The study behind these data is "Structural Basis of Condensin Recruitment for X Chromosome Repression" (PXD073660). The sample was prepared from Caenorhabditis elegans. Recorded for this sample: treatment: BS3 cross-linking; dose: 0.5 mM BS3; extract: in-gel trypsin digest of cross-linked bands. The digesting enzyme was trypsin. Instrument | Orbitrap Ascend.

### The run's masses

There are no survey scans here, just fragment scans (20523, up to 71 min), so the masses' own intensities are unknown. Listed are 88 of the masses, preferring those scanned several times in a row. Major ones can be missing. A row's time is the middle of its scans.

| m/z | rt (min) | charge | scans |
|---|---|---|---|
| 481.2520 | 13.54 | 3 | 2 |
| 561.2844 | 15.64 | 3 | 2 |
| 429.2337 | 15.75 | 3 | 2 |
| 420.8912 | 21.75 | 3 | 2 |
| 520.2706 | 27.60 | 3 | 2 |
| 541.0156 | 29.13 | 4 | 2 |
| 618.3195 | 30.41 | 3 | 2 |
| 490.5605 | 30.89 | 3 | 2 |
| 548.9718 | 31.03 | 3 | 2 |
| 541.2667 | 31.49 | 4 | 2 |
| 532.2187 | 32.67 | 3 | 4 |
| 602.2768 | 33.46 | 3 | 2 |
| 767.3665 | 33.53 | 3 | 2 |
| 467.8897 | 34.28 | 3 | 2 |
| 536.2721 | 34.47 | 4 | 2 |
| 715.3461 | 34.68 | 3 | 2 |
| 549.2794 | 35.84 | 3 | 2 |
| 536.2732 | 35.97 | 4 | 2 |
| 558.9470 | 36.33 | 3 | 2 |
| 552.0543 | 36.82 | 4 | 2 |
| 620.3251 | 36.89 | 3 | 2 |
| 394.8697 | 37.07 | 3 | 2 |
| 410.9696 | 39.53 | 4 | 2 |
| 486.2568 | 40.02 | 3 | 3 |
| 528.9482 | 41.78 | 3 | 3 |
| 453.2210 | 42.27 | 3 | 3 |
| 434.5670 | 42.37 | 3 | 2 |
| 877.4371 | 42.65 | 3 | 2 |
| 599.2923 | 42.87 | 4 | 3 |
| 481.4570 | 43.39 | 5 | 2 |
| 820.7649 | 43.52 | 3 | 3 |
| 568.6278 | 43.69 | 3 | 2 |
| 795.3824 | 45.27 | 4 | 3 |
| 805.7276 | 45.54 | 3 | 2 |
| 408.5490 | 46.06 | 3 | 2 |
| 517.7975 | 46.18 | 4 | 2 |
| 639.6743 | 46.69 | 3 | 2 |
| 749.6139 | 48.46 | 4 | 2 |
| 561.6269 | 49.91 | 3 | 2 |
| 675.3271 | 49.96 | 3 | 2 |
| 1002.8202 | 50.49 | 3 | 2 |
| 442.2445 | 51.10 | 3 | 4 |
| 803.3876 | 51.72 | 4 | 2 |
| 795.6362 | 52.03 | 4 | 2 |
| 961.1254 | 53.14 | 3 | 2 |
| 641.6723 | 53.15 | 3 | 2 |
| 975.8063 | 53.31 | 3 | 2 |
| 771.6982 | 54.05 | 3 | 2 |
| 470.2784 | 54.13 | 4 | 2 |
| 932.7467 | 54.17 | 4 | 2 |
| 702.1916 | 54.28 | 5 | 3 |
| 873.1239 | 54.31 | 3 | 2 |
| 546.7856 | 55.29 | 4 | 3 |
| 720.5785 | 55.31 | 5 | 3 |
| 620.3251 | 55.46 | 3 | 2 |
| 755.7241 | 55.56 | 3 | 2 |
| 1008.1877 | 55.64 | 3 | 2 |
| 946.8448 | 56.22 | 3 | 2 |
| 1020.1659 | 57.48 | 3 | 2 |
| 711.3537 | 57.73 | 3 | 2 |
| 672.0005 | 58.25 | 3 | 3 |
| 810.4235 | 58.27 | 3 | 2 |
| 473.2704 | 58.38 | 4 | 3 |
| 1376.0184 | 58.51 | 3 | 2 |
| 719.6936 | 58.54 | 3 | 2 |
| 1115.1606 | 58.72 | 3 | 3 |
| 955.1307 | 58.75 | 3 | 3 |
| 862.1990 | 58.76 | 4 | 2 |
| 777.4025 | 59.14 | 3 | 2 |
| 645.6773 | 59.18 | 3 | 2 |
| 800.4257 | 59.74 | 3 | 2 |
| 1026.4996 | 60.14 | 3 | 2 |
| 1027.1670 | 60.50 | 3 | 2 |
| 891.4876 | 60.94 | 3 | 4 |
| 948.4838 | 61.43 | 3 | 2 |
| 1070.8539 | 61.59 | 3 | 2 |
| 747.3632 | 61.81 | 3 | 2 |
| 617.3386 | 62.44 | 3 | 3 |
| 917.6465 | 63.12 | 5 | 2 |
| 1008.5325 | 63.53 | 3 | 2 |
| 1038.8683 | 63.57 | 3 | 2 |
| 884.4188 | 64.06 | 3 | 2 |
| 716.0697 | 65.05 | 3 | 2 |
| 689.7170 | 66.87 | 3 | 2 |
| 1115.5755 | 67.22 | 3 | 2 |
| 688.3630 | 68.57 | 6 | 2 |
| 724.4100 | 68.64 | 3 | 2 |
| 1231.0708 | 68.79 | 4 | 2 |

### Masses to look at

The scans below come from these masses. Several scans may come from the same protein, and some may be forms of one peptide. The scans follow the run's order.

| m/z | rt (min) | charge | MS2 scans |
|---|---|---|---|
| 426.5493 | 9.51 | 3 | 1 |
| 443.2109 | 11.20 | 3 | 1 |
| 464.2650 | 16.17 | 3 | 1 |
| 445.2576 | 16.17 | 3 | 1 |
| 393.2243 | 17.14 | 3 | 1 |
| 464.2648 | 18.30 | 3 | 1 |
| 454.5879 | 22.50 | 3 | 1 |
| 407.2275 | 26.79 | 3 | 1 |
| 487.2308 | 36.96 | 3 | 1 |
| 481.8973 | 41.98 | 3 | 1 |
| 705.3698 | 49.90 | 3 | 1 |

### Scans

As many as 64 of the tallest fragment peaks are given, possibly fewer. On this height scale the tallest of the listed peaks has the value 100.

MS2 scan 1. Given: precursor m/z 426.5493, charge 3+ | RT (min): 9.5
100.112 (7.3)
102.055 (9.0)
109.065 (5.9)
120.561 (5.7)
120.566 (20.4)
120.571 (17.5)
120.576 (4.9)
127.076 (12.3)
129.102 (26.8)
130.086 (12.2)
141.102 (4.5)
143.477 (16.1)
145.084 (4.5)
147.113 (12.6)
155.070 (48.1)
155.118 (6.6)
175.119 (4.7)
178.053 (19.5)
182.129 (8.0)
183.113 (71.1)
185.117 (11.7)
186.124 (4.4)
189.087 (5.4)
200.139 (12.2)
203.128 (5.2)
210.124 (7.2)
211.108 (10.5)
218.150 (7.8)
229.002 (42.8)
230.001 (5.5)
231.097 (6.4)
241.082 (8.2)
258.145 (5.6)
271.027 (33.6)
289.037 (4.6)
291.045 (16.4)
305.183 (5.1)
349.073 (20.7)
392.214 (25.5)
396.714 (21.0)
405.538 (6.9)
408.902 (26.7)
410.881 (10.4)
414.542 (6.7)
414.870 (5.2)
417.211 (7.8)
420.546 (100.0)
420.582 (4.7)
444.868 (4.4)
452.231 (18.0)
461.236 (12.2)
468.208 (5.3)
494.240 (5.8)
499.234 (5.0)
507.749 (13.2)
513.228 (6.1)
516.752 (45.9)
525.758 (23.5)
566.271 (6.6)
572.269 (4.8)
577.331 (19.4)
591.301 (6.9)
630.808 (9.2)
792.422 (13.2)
Ions assigned: 147.113 -> y1; 218.150 -> y2; 305.183 -> y3; 392.214 -> y4; 577.331 -> y5; 792.422 -> y7; 396.714 -> y7^2; 461.236 -> y8^2; 525.758 -> y9^2; 566.271 -> b10^2; 129.102 -> y1-18; 130.086 -> y1-17; 452.231 -> y8-18^2; 516.752 -> y9-18^2; 210.124 -> b2-18; 211.108 -> b2-17; 468.208 -> b4-18; 200.139 -> a2; 420.546 -> precursor-18^3; 102.055 -> immonium E
Suggested sequence: QVEESQK(cam)SSAK
Match confidence: strong
Protein: Chromosome condensation protein dpy-27 (dpy-27, P48996)

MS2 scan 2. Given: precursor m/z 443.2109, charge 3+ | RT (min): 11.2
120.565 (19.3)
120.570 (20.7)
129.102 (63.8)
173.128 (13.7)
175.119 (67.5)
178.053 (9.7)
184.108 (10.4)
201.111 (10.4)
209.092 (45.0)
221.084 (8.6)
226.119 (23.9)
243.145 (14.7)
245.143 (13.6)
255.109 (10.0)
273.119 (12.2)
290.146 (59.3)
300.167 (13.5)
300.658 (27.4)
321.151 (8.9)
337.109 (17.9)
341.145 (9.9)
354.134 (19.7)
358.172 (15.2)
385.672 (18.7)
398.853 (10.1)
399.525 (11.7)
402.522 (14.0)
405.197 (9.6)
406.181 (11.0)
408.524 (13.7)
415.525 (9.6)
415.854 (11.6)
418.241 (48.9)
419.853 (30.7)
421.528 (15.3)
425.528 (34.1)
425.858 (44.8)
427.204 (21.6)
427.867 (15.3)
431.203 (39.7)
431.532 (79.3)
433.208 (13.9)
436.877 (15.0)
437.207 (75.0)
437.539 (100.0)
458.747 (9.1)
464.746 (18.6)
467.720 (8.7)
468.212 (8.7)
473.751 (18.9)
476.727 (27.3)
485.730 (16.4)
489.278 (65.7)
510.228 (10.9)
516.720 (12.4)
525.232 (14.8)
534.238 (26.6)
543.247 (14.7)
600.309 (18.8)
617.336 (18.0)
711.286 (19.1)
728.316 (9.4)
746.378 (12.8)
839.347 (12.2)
Ions assigned: 175.119 -> y1; 290.146 -> y2; 418.241 -> y3; 489.278 -> y4; 245.143 -> y4^2; 617.336 -> y5; 385.672 -> y6^2; 485.730 -> y8^2; 543.247 -> y9^2; 405.197 -> y10^3; 243.145 -> b2; 358.172 -> b3; 711.286 -> b6; 839.347 -> b7; 273.119 -> y2-17; 201.111 -> y3-17^2; 600.309 -> y5-17; 300.167 -> y5-18^2; 300.658 -> y5-17^2; 433.208 -> y7-18^2; 476.727 -> y8-18^2; 534.238 -> y9-18^2; 226.119 -> b2-17; 341.145 -> b3-17; 437.207 -> precursor-18^3; 437.539 -> precursor-17^3
Suggested sequence: NKDSIEQAKDR plus an aluminium ion in place of three protons (+23.958 Da), site not determined
Match confidence: strong
Protein: Chromosome condensation protein dpy-27 (dpy-27, P48996)

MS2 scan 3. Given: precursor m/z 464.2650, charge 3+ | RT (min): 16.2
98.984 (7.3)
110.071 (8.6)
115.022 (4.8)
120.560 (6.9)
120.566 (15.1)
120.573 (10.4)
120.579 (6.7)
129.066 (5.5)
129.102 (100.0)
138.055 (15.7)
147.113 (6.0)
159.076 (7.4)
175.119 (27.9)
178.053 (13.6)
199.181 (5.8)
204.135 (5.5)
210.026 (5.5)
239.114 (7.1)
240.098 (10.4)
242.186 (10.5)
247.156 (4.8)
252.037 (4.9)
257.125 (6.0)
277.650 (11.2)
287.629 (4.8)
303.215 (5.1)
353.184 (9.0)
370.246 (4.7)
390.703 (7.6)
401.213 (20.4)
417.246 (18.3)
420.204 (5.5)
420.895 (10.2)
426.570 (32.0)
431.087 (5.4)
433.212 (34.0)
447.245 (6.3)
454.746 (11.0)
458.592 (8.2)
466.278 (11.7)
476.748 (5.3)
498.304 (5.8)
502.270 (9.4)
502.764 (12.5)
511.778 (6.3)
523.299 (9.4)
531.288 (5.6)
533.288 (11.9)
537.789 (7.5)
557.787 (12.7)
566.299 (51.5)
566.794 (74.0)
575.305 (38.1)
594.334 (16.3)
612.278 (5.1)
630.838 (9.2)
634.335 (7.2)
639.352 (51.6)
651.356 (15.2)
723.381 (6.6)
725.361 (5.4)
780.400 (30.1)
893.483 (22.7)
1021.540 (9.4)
Ions assigned: 175.119 -> y1; 523.299 -> y3; 651.356 -> y4; 780.400 -> y5; 390.703 -> y5^2; 893.483 -> y6; 447.245 -> y6^2; 1021.540 -> y7; 575.305 -> y8^2; 639.352 -> y9^2; 426.570 -> y9^3; 242.186 -> b2; 370.246 -> b3; 498.304 -> b4; 634.335 -> y4-17; 502.270 -> y7-18^2; 502.764 -> y7-17^2; 566.299 -> y8-18^2; 566.794 -> y8-17^2; 630.838 -> y9-17^2; 458.592 -> precursor-17^3; 257.125 -> internal QQ
Suggested sequence: IKQQIEQYK(cam)R
Match confidence: very weak
Also possible: IKQQIE(cam)QYKR (very weak)
Positional isomers that this scan does not fully resolve.
Protein: Chromosome condensation protein dpy-27 (dpy-27, P48996), if the peptide is right

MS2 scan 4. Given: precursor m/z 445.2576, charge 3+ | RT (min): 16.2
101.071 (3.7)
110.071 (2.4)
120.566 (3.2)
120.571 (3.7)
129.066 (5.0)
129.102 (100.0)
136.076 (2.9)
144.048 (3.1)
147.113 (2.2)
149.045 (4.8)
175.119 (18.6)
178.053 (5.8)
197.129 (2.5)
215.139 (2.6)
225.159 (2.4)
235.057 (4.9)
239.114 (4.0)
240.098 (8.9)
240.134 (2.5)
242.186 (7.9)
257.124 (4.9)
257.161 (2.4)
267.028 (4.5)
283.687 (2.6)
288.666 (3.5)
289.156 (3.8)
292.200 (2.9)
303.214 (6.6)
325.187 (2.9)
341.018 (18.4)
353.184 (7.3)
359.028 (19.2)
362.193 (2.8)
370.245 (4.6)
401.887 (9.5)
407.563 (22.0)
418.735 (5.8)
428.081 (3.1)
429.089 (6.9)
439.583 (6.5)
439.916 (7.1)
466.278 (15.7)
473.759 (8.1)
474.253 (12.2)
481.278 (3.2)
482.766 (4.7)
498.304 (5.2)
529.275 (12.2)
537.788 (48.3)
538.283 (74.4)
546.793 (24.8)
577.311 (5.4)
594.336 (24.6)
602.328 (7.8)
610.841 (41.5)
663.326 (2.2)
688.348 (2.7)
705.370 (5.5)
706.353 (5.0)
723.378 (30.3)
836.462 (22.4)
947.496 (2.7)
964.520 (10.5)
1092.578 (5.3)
Ions assigned: 175.119 -> y1; 303.214 -> y2; 466.278 -> y3; 594.336 -> y4; 723.378 -> y5; 362.193 -> y5^2; 836.462 -> y6; 418.735 -> y6^2; 964.520 -> y7; 482.766 -> y7^2; 1092.578 -> y8; 546.793 -> y8^2; 610.841 -> y9^2; 407.563 -> y9^3; 242.186 -> b2; 370.245 -> b3; 498.304 -> b4; 577.311 -> y4-17; 289.156 -> y4-17^2; 705.370 -> y5-18; 706.353 -> y5-17; 353.184 -> y5-18^2; 947.496 -> y7-17; 473.759 -> y7-18^2; 474.253 -> y7-17^2; 537.788 -> y8-18^2; 538.283 -> y8-17^2; 602.328 -> y9-17^2; 225.159 -> b2-17; 481.278 -> b4-17; 439.583 -> precursor-17^3; 257.124 -> internal QQ; 257.161 -> internal KQ; 101.071 -> immonium Q; 136.076 -> immonium Y; 439.916 -> precursor-17^3 13C
Suggested sequence: IKQQIEQYKR
Match confidence: very strong
Protein: Chromosome condensation protein dpy-27 (dpy-27, P48996)

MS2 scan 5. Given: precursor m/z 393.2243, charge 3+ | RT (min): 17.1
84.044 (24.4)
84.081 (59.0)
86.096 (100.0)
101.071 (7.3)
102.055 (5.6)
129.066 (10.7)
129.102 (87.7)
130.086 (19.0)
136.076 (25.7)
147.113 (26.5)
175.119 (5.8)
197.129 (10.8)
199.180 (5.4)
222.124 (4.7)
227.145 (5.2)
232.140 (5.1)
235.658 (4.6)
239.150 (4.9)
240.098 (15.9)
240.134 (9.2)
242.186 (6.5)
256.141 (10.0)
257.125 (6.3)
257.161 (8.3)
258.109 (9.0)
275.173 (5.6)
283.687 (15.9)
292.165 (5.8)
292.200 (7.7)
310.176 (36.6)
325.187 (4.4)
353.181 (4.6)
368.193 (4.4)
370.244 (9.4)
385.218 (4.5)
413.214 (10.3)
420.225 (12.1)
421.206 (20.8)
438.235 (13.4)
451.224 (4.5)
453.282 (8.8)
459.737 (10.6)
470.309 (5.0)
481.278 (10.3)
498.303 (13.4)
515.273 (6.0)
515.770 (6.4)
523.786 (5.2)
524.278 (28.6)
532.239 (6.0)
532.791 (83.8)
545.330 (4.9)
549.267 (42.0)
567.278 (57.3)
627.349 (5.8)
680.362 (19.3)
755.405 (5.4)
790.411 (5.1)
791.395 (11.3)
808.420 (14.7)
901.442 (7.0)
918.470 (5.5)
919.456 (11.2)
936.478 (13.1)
Against scan 4, this peptide measures about 156.10 Da lighter. Recurring here: scan 4's b2, b3 and b4. Moved by the same mass: that scan's y2 to 147.113 (y1 here), y3 to 310.176 (y2 here), y4 to 438.235 (y3 here), y5 to 567.278 (y4 here), y6 to 680.362 (y5 here).
Ions assigned: 147.113 -> y1; 310.176 -> y2; 438.235 -> y3; 567.278 -> y4; 680.362 -> y5; 808.420 -> y6; 936.478 -> y7; 532.791 -> y8^2; 242.186 -> b2; 370.244 -> b3; 498.303 -> b4; 129.102 -> y1-18; 130.086 -> y1-17; 292.165 -> y2-18; 420.225 -> y3-18; 421.206 -> y3-17; 549.267 -> y4-18; 790.411 -> y6-18; 791.395 -> y6-17; 918.470 -> y7-18; 919.456 -> y7-17; 459.737 -> y7-18^2; 523.786 -> y8-18^2; 524.278 -> y8-17^2; 481.278 -> b4-17; 470.309 -> a4; 240.098 -> internal EQ-18; 257.125 -> internal QQ; 257.161 -> internal KQ; 258.109 -> internal EQ; 385.218 -> internal KQQ; 84.044 -> immonium E-18; 84.081 -> immonium K-17; 86.096 -> immonium L/I; 101.071 -> immonium Q; 102.055 -> immonium E; 136.076 -> immonium Y
Suggested sequence: IKQQIEQYK
Match confidence: very strong
Protein: Chromosome condensation protein dpy-27 (dpy-27, P48996)

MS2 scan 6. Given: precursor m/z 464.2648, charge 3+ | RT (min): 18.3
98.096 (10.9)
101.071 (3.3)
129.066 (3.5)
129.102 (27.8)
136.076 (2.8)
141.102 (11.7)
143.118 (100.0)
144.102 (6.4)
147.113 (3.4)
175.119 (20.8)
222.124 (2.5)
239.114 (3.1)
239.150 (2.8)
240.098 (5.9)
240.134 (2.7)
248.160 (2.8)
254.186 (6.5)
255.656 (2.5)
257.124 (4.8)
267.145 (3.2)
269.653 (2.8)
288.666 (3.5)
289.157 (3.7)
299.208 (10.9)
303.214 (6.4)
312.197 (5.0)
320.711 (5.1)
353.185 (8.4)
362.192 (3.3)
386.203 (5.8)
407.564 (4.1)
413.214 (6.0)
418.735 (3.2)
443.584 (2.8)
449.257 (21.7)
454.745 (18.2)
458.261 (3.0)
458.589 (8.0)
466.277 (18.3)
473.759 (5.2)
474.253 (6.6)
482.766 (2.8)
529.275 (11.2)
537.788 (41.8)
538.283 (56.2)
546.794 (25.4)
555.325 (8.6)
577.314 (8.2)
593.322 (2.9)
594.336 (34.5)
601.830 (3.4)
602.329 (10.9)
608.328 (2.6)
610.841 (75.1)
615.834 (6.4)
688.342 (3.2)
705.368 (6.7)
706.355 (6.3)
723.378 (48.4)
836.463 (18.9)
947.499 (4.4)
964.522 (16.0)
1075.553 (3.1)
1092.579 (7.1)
Against scan 4, this peptide measures about 57.02 Da heavier. Recurring here: scan 4's y6, y6^2, y7, y7^2, y8, y8^2, y9^2 and y9^3. Moved by the same mass: scan 4's b2 to 299.208, b4 to 555.325.
Ions assigned: 175.119 -> y1; 303.214 -> y2; 466.277 -> y3; 594.336 -> y4; 723.378 -> y5; 362.192 -> y5^2; 836.463 -> y6; 418.735 -> y6^2; 964.522 -> y7; 482.766 -> y7^2; 1092.579 -> y8; 546.794 -> y8^2; 610.841 -> y9^2; 407.564 -> y9^3; 299.208 -> b2; 555.325 -> b4; 577.314 -> y4-17; 289.157 -> y4-17^2; 705.368 -> y5-18; 706.355 -> y5-17; 353.185 -> y5-18^2; 947.499 -> y7-17; 473.759 -> y7-18^2; 474.253 -> y7-17^2; 1075.553 -> y8-17; 537.788 -> y8-18^2; 538.283 -> y8-17^2; 601.830 -> y9-18^2; 602.329 -> y9-17^2; 141.102 -> b2-18^2; 269.653 -> b4-17^2; 454.745 -> b7-17^2; 143.118 -> a1; 458.261 -> precursor-18^3; 458.589 -> precursor-17^3; 257.124 -> internal QQ; 101.071 -> immonium Q; 136.076 -> immonium Y
Suggested sequence: (cam)-IKQQIEQYKR
Match confidence: strong
Protein: Chromosome condensation protein dpy-27 (dpy-27, P48996)

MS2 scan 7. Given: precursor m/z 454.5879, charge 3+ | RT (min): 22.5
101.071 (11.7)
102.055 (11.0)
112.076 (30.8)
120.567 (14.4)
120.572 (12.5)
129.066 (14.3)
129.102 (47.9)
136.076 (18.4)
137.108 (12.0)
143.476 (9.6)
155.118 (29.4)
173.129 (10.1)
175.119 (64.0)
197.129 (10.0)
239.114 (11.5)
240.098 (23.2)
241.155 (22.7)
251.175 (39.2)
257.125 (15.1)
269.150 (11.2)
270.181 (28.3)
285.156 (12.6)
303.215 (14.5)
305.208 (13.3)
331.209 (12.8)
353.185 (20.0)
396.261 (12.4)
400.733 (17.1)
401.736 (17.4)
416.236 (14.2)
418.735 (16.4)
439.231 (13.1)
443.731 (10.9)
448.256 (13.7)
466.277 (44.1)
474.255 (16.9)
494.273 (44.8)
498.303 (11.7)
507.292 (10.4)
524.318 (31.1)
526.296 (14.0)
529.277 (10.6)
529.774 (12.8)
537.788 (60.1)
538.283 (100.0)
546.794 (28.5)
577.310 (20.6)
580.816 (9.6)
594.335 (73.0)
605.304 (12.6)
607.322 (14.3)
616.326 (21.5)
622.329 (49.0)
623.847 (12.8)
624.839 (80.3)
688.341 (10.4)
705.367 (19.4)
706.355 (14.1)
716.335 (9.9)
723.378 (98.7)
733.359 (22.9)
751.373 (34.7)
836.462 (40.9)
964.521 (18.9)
Compared with scan 4, this peptide measures about 27.99 Da heavier. Shared peaks include that scan's y2, y3, y4, y5, y6, y6^2, y7 and y8^2. Moved by the same mass, divided by the ion's charge: that scan's b2 to 270.181, b4 to 526.296, y9^2 to 624.839.
Ions assigned: 175.119 -> y1; 303.215 -> y2; 466.277 -> y3; 594.335 -> y4; 723.378 -> y5; 836.462 -> y6; 418.735 -> y6^2; 964.521 -> y7; 546.794 -> y8^2; 624.839 -> y9^2; 270.181 -> b2; 526.296 -> b4; 577.310 -> y4-17; 705.367 -> y5-18; 706.355 -> y5-17; 353.185 -> y5-18^2; 474.255 -> y7-17^2; 537.788 -> y8-18^2; 538.283 -> y8-17^2; 616.326 -> y9-17^2; 498.303 -> a4; 257.125 -> internal QQ; 285.156 -> internal K(fo)Q; 101.071 -> immonium Q; 102.055 -> immonium E; 136.076 -> immonium Y
Suggested sequence: IK(fo)QQIEQYKR
Match confidence: strong
Protein: Chromosome condensation protein dpy-27 (dpy-27, P48996)

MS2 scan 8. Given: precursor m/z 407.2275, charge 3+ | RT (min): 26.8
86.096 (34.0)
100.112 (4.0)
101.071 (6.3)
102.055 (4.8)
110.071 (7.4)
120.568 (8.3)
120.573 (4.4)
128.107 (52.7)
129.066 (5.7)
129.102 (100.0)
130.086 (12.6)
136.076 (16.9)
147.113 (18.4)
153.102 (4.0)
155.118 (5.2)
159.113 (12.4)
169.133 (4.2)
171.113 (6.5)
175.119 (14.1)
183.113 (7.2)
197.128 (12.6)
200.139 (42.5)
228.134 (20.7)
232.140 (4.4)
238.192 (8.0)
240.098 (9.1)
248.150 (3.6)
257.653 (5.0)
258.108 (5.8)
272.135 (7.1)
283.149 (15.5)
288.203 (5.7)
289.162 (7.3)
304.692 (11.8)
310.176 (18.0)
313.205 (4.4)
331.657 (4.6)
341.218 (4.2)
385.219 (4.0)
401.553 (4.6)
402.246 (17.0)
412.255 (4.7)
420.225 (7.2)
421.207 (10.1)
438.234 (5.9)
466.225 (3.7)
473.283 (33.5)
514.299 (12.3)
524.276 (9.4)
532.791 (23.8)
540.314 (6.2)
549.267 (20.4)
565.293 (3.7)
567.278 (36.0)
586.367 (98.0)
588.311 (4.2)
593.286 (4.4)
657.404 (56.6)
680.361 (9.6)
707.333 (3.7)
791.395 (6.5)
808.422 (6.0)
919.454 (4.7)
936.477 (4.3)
Against scan 5, this peptide measures about 42.01 Da heavier. Shared peaks include that scan's y1, y2, y3, y4, y5, y6, y7 and y8^2. Shifted by that mass: that scan's b3 to 412.255, b4 to 540.314.
Ions assigned: 147.113 -> y1; 310.176 -> y2; 438.234 -> y3; 567.278 -> y4; 680.361 -> y5; 808.422 -> y6; 936.477 -> y7; 532.791 -> y8^2; 412.255 -> b3; 540.314 -> b4; 129.102 -> y1-18; 130.086 -> y1-17; 420.225 -> y3-18; 421.207 -> y3-17; 549.267 -> y4-18; 791.395 -> y6-17; 919.454 -> y7-17; 524.276 -> y8-17^2; 128.107 -> a1; 401.553 -> precursor-17^3; 385.219 -> internal KQQ; 86.096 -> immonium L/I; 101.071 -> immonium Q; 102.055 -> immonium E; 136.076 -> immonium Y
Suggested sequence: (ac)-IKQQIEQYK
Match confidence: strong
Protein: Chromosome condensation protein dpy-27 (dpy-27, P48996)

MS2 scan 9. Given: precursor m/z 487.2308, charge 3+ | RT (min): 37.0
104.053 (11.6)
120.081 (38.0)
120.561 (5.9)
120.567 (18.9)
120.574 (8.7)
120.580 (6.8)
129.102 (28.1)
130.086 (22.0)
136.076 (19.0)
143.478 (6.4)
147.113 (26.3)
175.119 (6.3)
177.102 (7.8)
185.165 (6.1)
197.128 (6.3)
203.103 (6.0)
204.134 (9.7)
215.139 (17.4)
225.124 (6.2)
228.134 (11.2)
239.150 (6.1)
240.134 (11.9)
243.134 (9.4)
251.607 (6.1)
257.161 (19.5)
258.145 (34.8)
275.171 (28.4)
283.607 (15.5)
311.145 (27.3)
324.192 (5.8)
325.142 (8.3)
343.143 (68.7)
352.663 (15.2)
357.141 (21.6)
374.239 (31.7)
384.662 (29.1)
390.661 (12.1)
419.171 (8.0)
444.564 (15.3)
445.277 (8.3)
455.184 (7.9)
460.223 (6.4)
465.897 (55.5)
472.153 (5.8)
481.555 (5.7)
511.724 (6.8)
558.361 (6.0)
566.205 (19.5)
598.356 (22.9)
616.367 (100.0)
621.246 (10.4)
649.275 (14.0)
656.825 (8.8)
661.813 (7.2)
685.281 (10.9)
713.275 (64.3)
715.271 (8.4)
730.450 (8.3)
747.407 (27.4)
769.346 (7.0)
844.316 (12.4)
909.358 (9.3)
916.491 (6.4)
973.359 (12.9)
Ions assigned: 147.113 -> y1; 275.171 -> y2; 374.239 -> y3; 616.367 -> y5; 747.407 -> y6; 656.825 -> y10^2; 419.171 -> b3; 566.205 -> b4; 283.607 -> b4^2; 713.275 -> b5; 357.141 -> b5^2; 844.316 -> b6; 973.359 -> b7; 129.102 -> y1-18; 130.086 -> y1-17; 257.161 -> y2-18; 258.145 -> y2-17; 598.356 -> y5-18; 649.275 -> b5-64; 909.358 -> b7-64; 685.281 -> a5; 465.897 -> precursor-64^3; 481.555 -> precursor-17^3; 215.139 -> internal EL-28; 225.124 -> internal EL-18; 228.134 -> internal VQ; 243.134 -> internal EL; 104.053 -> immonium M; 120.081 -> immonium F
Suggested sequence: M(ox)DRM(ox)FMELVQK
Match confidence: very strong
Protein: Chromosome condensation protein dpy-27 (dpy-27, P48996)

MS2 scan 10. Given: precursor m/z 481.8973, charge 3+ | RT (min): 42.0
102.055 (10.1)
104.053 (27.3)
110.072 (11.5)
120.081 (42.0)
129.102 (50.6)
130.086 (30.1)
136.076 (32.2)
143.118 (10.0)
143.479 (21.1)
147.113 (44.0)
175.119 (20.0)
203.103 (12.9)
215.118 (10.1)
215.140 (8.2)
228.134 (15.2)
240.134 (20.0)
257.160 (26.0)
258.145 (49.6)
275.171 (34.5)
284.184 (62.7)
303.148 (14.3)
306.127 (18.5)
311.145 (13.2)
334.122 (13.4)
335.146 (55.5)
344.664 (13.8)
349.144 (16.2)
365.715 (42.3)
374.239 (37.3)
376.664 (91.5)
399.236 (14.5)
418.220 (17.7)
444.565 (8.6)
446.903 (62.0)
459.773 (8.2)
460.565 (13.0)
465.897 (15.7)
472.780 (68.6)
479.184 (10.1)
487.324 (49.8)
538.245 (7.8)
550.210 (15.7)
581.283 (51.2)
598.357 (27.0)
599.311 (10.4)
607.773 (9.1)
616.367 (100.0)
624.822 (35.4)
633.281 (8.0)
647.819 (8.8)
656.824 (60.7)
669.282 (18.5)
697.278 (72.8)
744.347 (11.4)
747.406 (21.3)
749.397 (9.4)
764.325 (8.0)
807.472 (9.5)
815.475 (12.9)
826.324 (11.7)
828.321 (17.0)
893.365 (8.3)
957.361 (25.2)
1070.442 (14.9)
Against scan 9, the neutral mass is about 16.00 Da lighter. Shared peaks include that scan's y1, y2, y3, y5, y6 and y10^2. Shifted by that mass, divided by the ion's charge: that scan's b4 to 550.210, b5 to 697.278, b5^2 to 349.144, b6 to 828.321, b7 to 957.361.
Ions assigned: 147.113 -> y1; 275.171 -> y2; 374.239 -> y3; 487.324 -> y4; 616.367 -> y5; 747.406 -> y6; 599.311 -> y9^2; 656.824 -> y10^2; 550.210 -> b4; 697.278 -> b5; 349.144 -> b5^2; 828.321 -> b6; 957.361 -> b7; 479.184 -> b7^2; 1070.442 -> b8; 129.102 -> y1-18; 130.086 -> y1-17; 257.160 -> y2-18; 258.145 -> y2-17; 598.357 -> y5-18; 624.822 -> y10-64^2; 647.819 -> y10-18^2; 633.281 -> b5-64; 764.325 -> b6-64; 893.365 -> b7-64; 669.282 -> a5; 460.565 -> precursor-64^3; 228.134 -> internal VQ; 102.055 -> immonium E; 104.053 -> immonium M; 120.081 -> immonium F
Suggested sequence: MDRM(ox)FMELVQK
Match confidence: strong
Protein: Chromosome condensation protein dpy-27 (dpy-27, P48996)

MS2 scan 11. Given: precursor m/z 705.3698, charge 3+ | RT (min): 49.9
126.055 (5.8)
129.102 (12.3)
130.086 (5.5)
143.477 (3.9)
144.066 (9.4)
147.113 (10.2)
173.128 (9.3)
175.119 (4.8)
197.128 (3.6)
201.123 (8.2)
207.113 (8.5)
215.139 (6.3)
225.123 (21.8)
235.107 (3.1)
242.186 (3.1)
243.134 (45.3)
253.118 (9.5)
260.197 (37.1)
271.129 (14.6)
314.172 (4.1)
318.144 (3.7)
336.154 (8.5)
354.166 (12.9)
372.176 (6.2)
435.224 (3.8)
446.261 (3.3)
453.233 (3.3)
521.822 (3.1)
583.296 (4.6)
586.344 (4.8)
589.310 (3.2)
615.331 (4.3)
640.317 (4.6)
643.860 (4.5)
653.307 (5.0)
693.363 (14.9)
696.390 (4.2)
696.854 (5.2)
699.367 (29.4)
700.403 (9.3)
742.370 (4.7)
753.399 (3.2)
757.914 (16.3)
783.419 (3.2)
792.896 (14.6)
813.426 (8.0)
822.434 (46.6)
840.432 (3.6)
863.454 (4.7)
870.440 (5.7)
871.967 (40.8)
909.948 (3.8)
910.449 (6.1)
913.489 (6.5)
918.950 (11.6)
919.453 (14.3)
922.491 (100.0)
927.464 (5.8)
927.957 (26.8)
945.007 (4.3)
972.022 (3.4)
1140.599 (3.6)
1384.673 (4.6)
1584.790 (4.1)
Ions assigned: 147.113 -> y1; 260.197 -> y2; 446.261 -> y4; 521.822 -> y9^2; 586.344 -> y10^2; 643.860 -> y11^2; 700.403 -> y12^2; 757.914 -> y13^2; 822.434 -> y14^2; 871.967 -> y15^2; 922.491 -> y16^2; 615.331 -> y16^3; 972.022 -> y17^2; 271.129 -> b2; 372.176 -> b3; 870.440 -> b15^2; 927.957 -> b16^2; 129.102 -> y1-18; 130.086 -> y1-17; 242.186 -> y2-18; 813.426 -> y14-18^2; 863.454 -> y15-17^2; 913.489 -> y16-18^2; 253.118 -> b2-18; 354.166 -> b3-18; 453.233 -> b4-18; 918.950 -> b16-18^2; 144.066 -> a1; 243.134 -> a2; 699.367 -> precursor-18^3; 173.128 -> internal VT-28; 201.123 -> internal VT; 919.453 -> b16-18^2 13C
Suggested sequence: (ac)-EVTVEDLDEKRAQIADLK
Match confidence: moderate
Protein: Chromosome condensation protein dpy-27 (dpy-27, P48996), if the peptide is right

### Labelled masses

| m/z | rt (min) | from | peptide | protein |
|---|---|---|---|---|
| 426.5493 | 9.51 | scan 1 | QVEESQK(cam)SSAK | dpy-27 |
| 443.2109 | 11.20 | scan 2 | NKDSIEQAKDR and an aluminium ion in place of three protons (+23.958 Da), position not fixed by the fragments | dpy-27 |
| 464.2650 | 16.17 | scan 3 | IKQQIEQYK(cam)R (only a guess) | dpy-27, if the peptide is right |
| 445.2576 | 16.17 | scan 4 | IKQQIEQYKR | dpy-27 |
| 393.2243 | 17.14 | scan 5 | IKQQIEQYK | dpy-27 |
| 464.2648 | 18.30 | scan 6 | (cam)-IKQQIEQYKR | dpy-27 |
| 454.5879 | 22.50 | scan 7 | IK(fo)QQIEQYKR | dpy-27 |
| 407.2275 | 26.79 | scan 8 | (ac)-IKQQIEQYK | dpy-27 |
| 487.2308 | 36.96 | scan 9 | M(ox)DRM(ox)FMELVQK | dpy-27 |
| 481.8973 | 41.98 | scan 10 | MDRM(ox)FMELVQK | dpy-27 |
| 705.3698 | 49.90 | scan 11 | (ac)-EVTVEDLDEKRAQIADLK (uncertain) | dpy-27, if the peptide is right |

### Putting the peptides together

- Scans 1, 2, 4, 5, 6, 7, 8, 9 and 10: 5 peptides of Chromosome condensation protein dpy-27 (dpy-27, P48996). These scans cover residues 881-901 and 903-924 of its 1469 residues. Scans 3 and 11 may belong here too.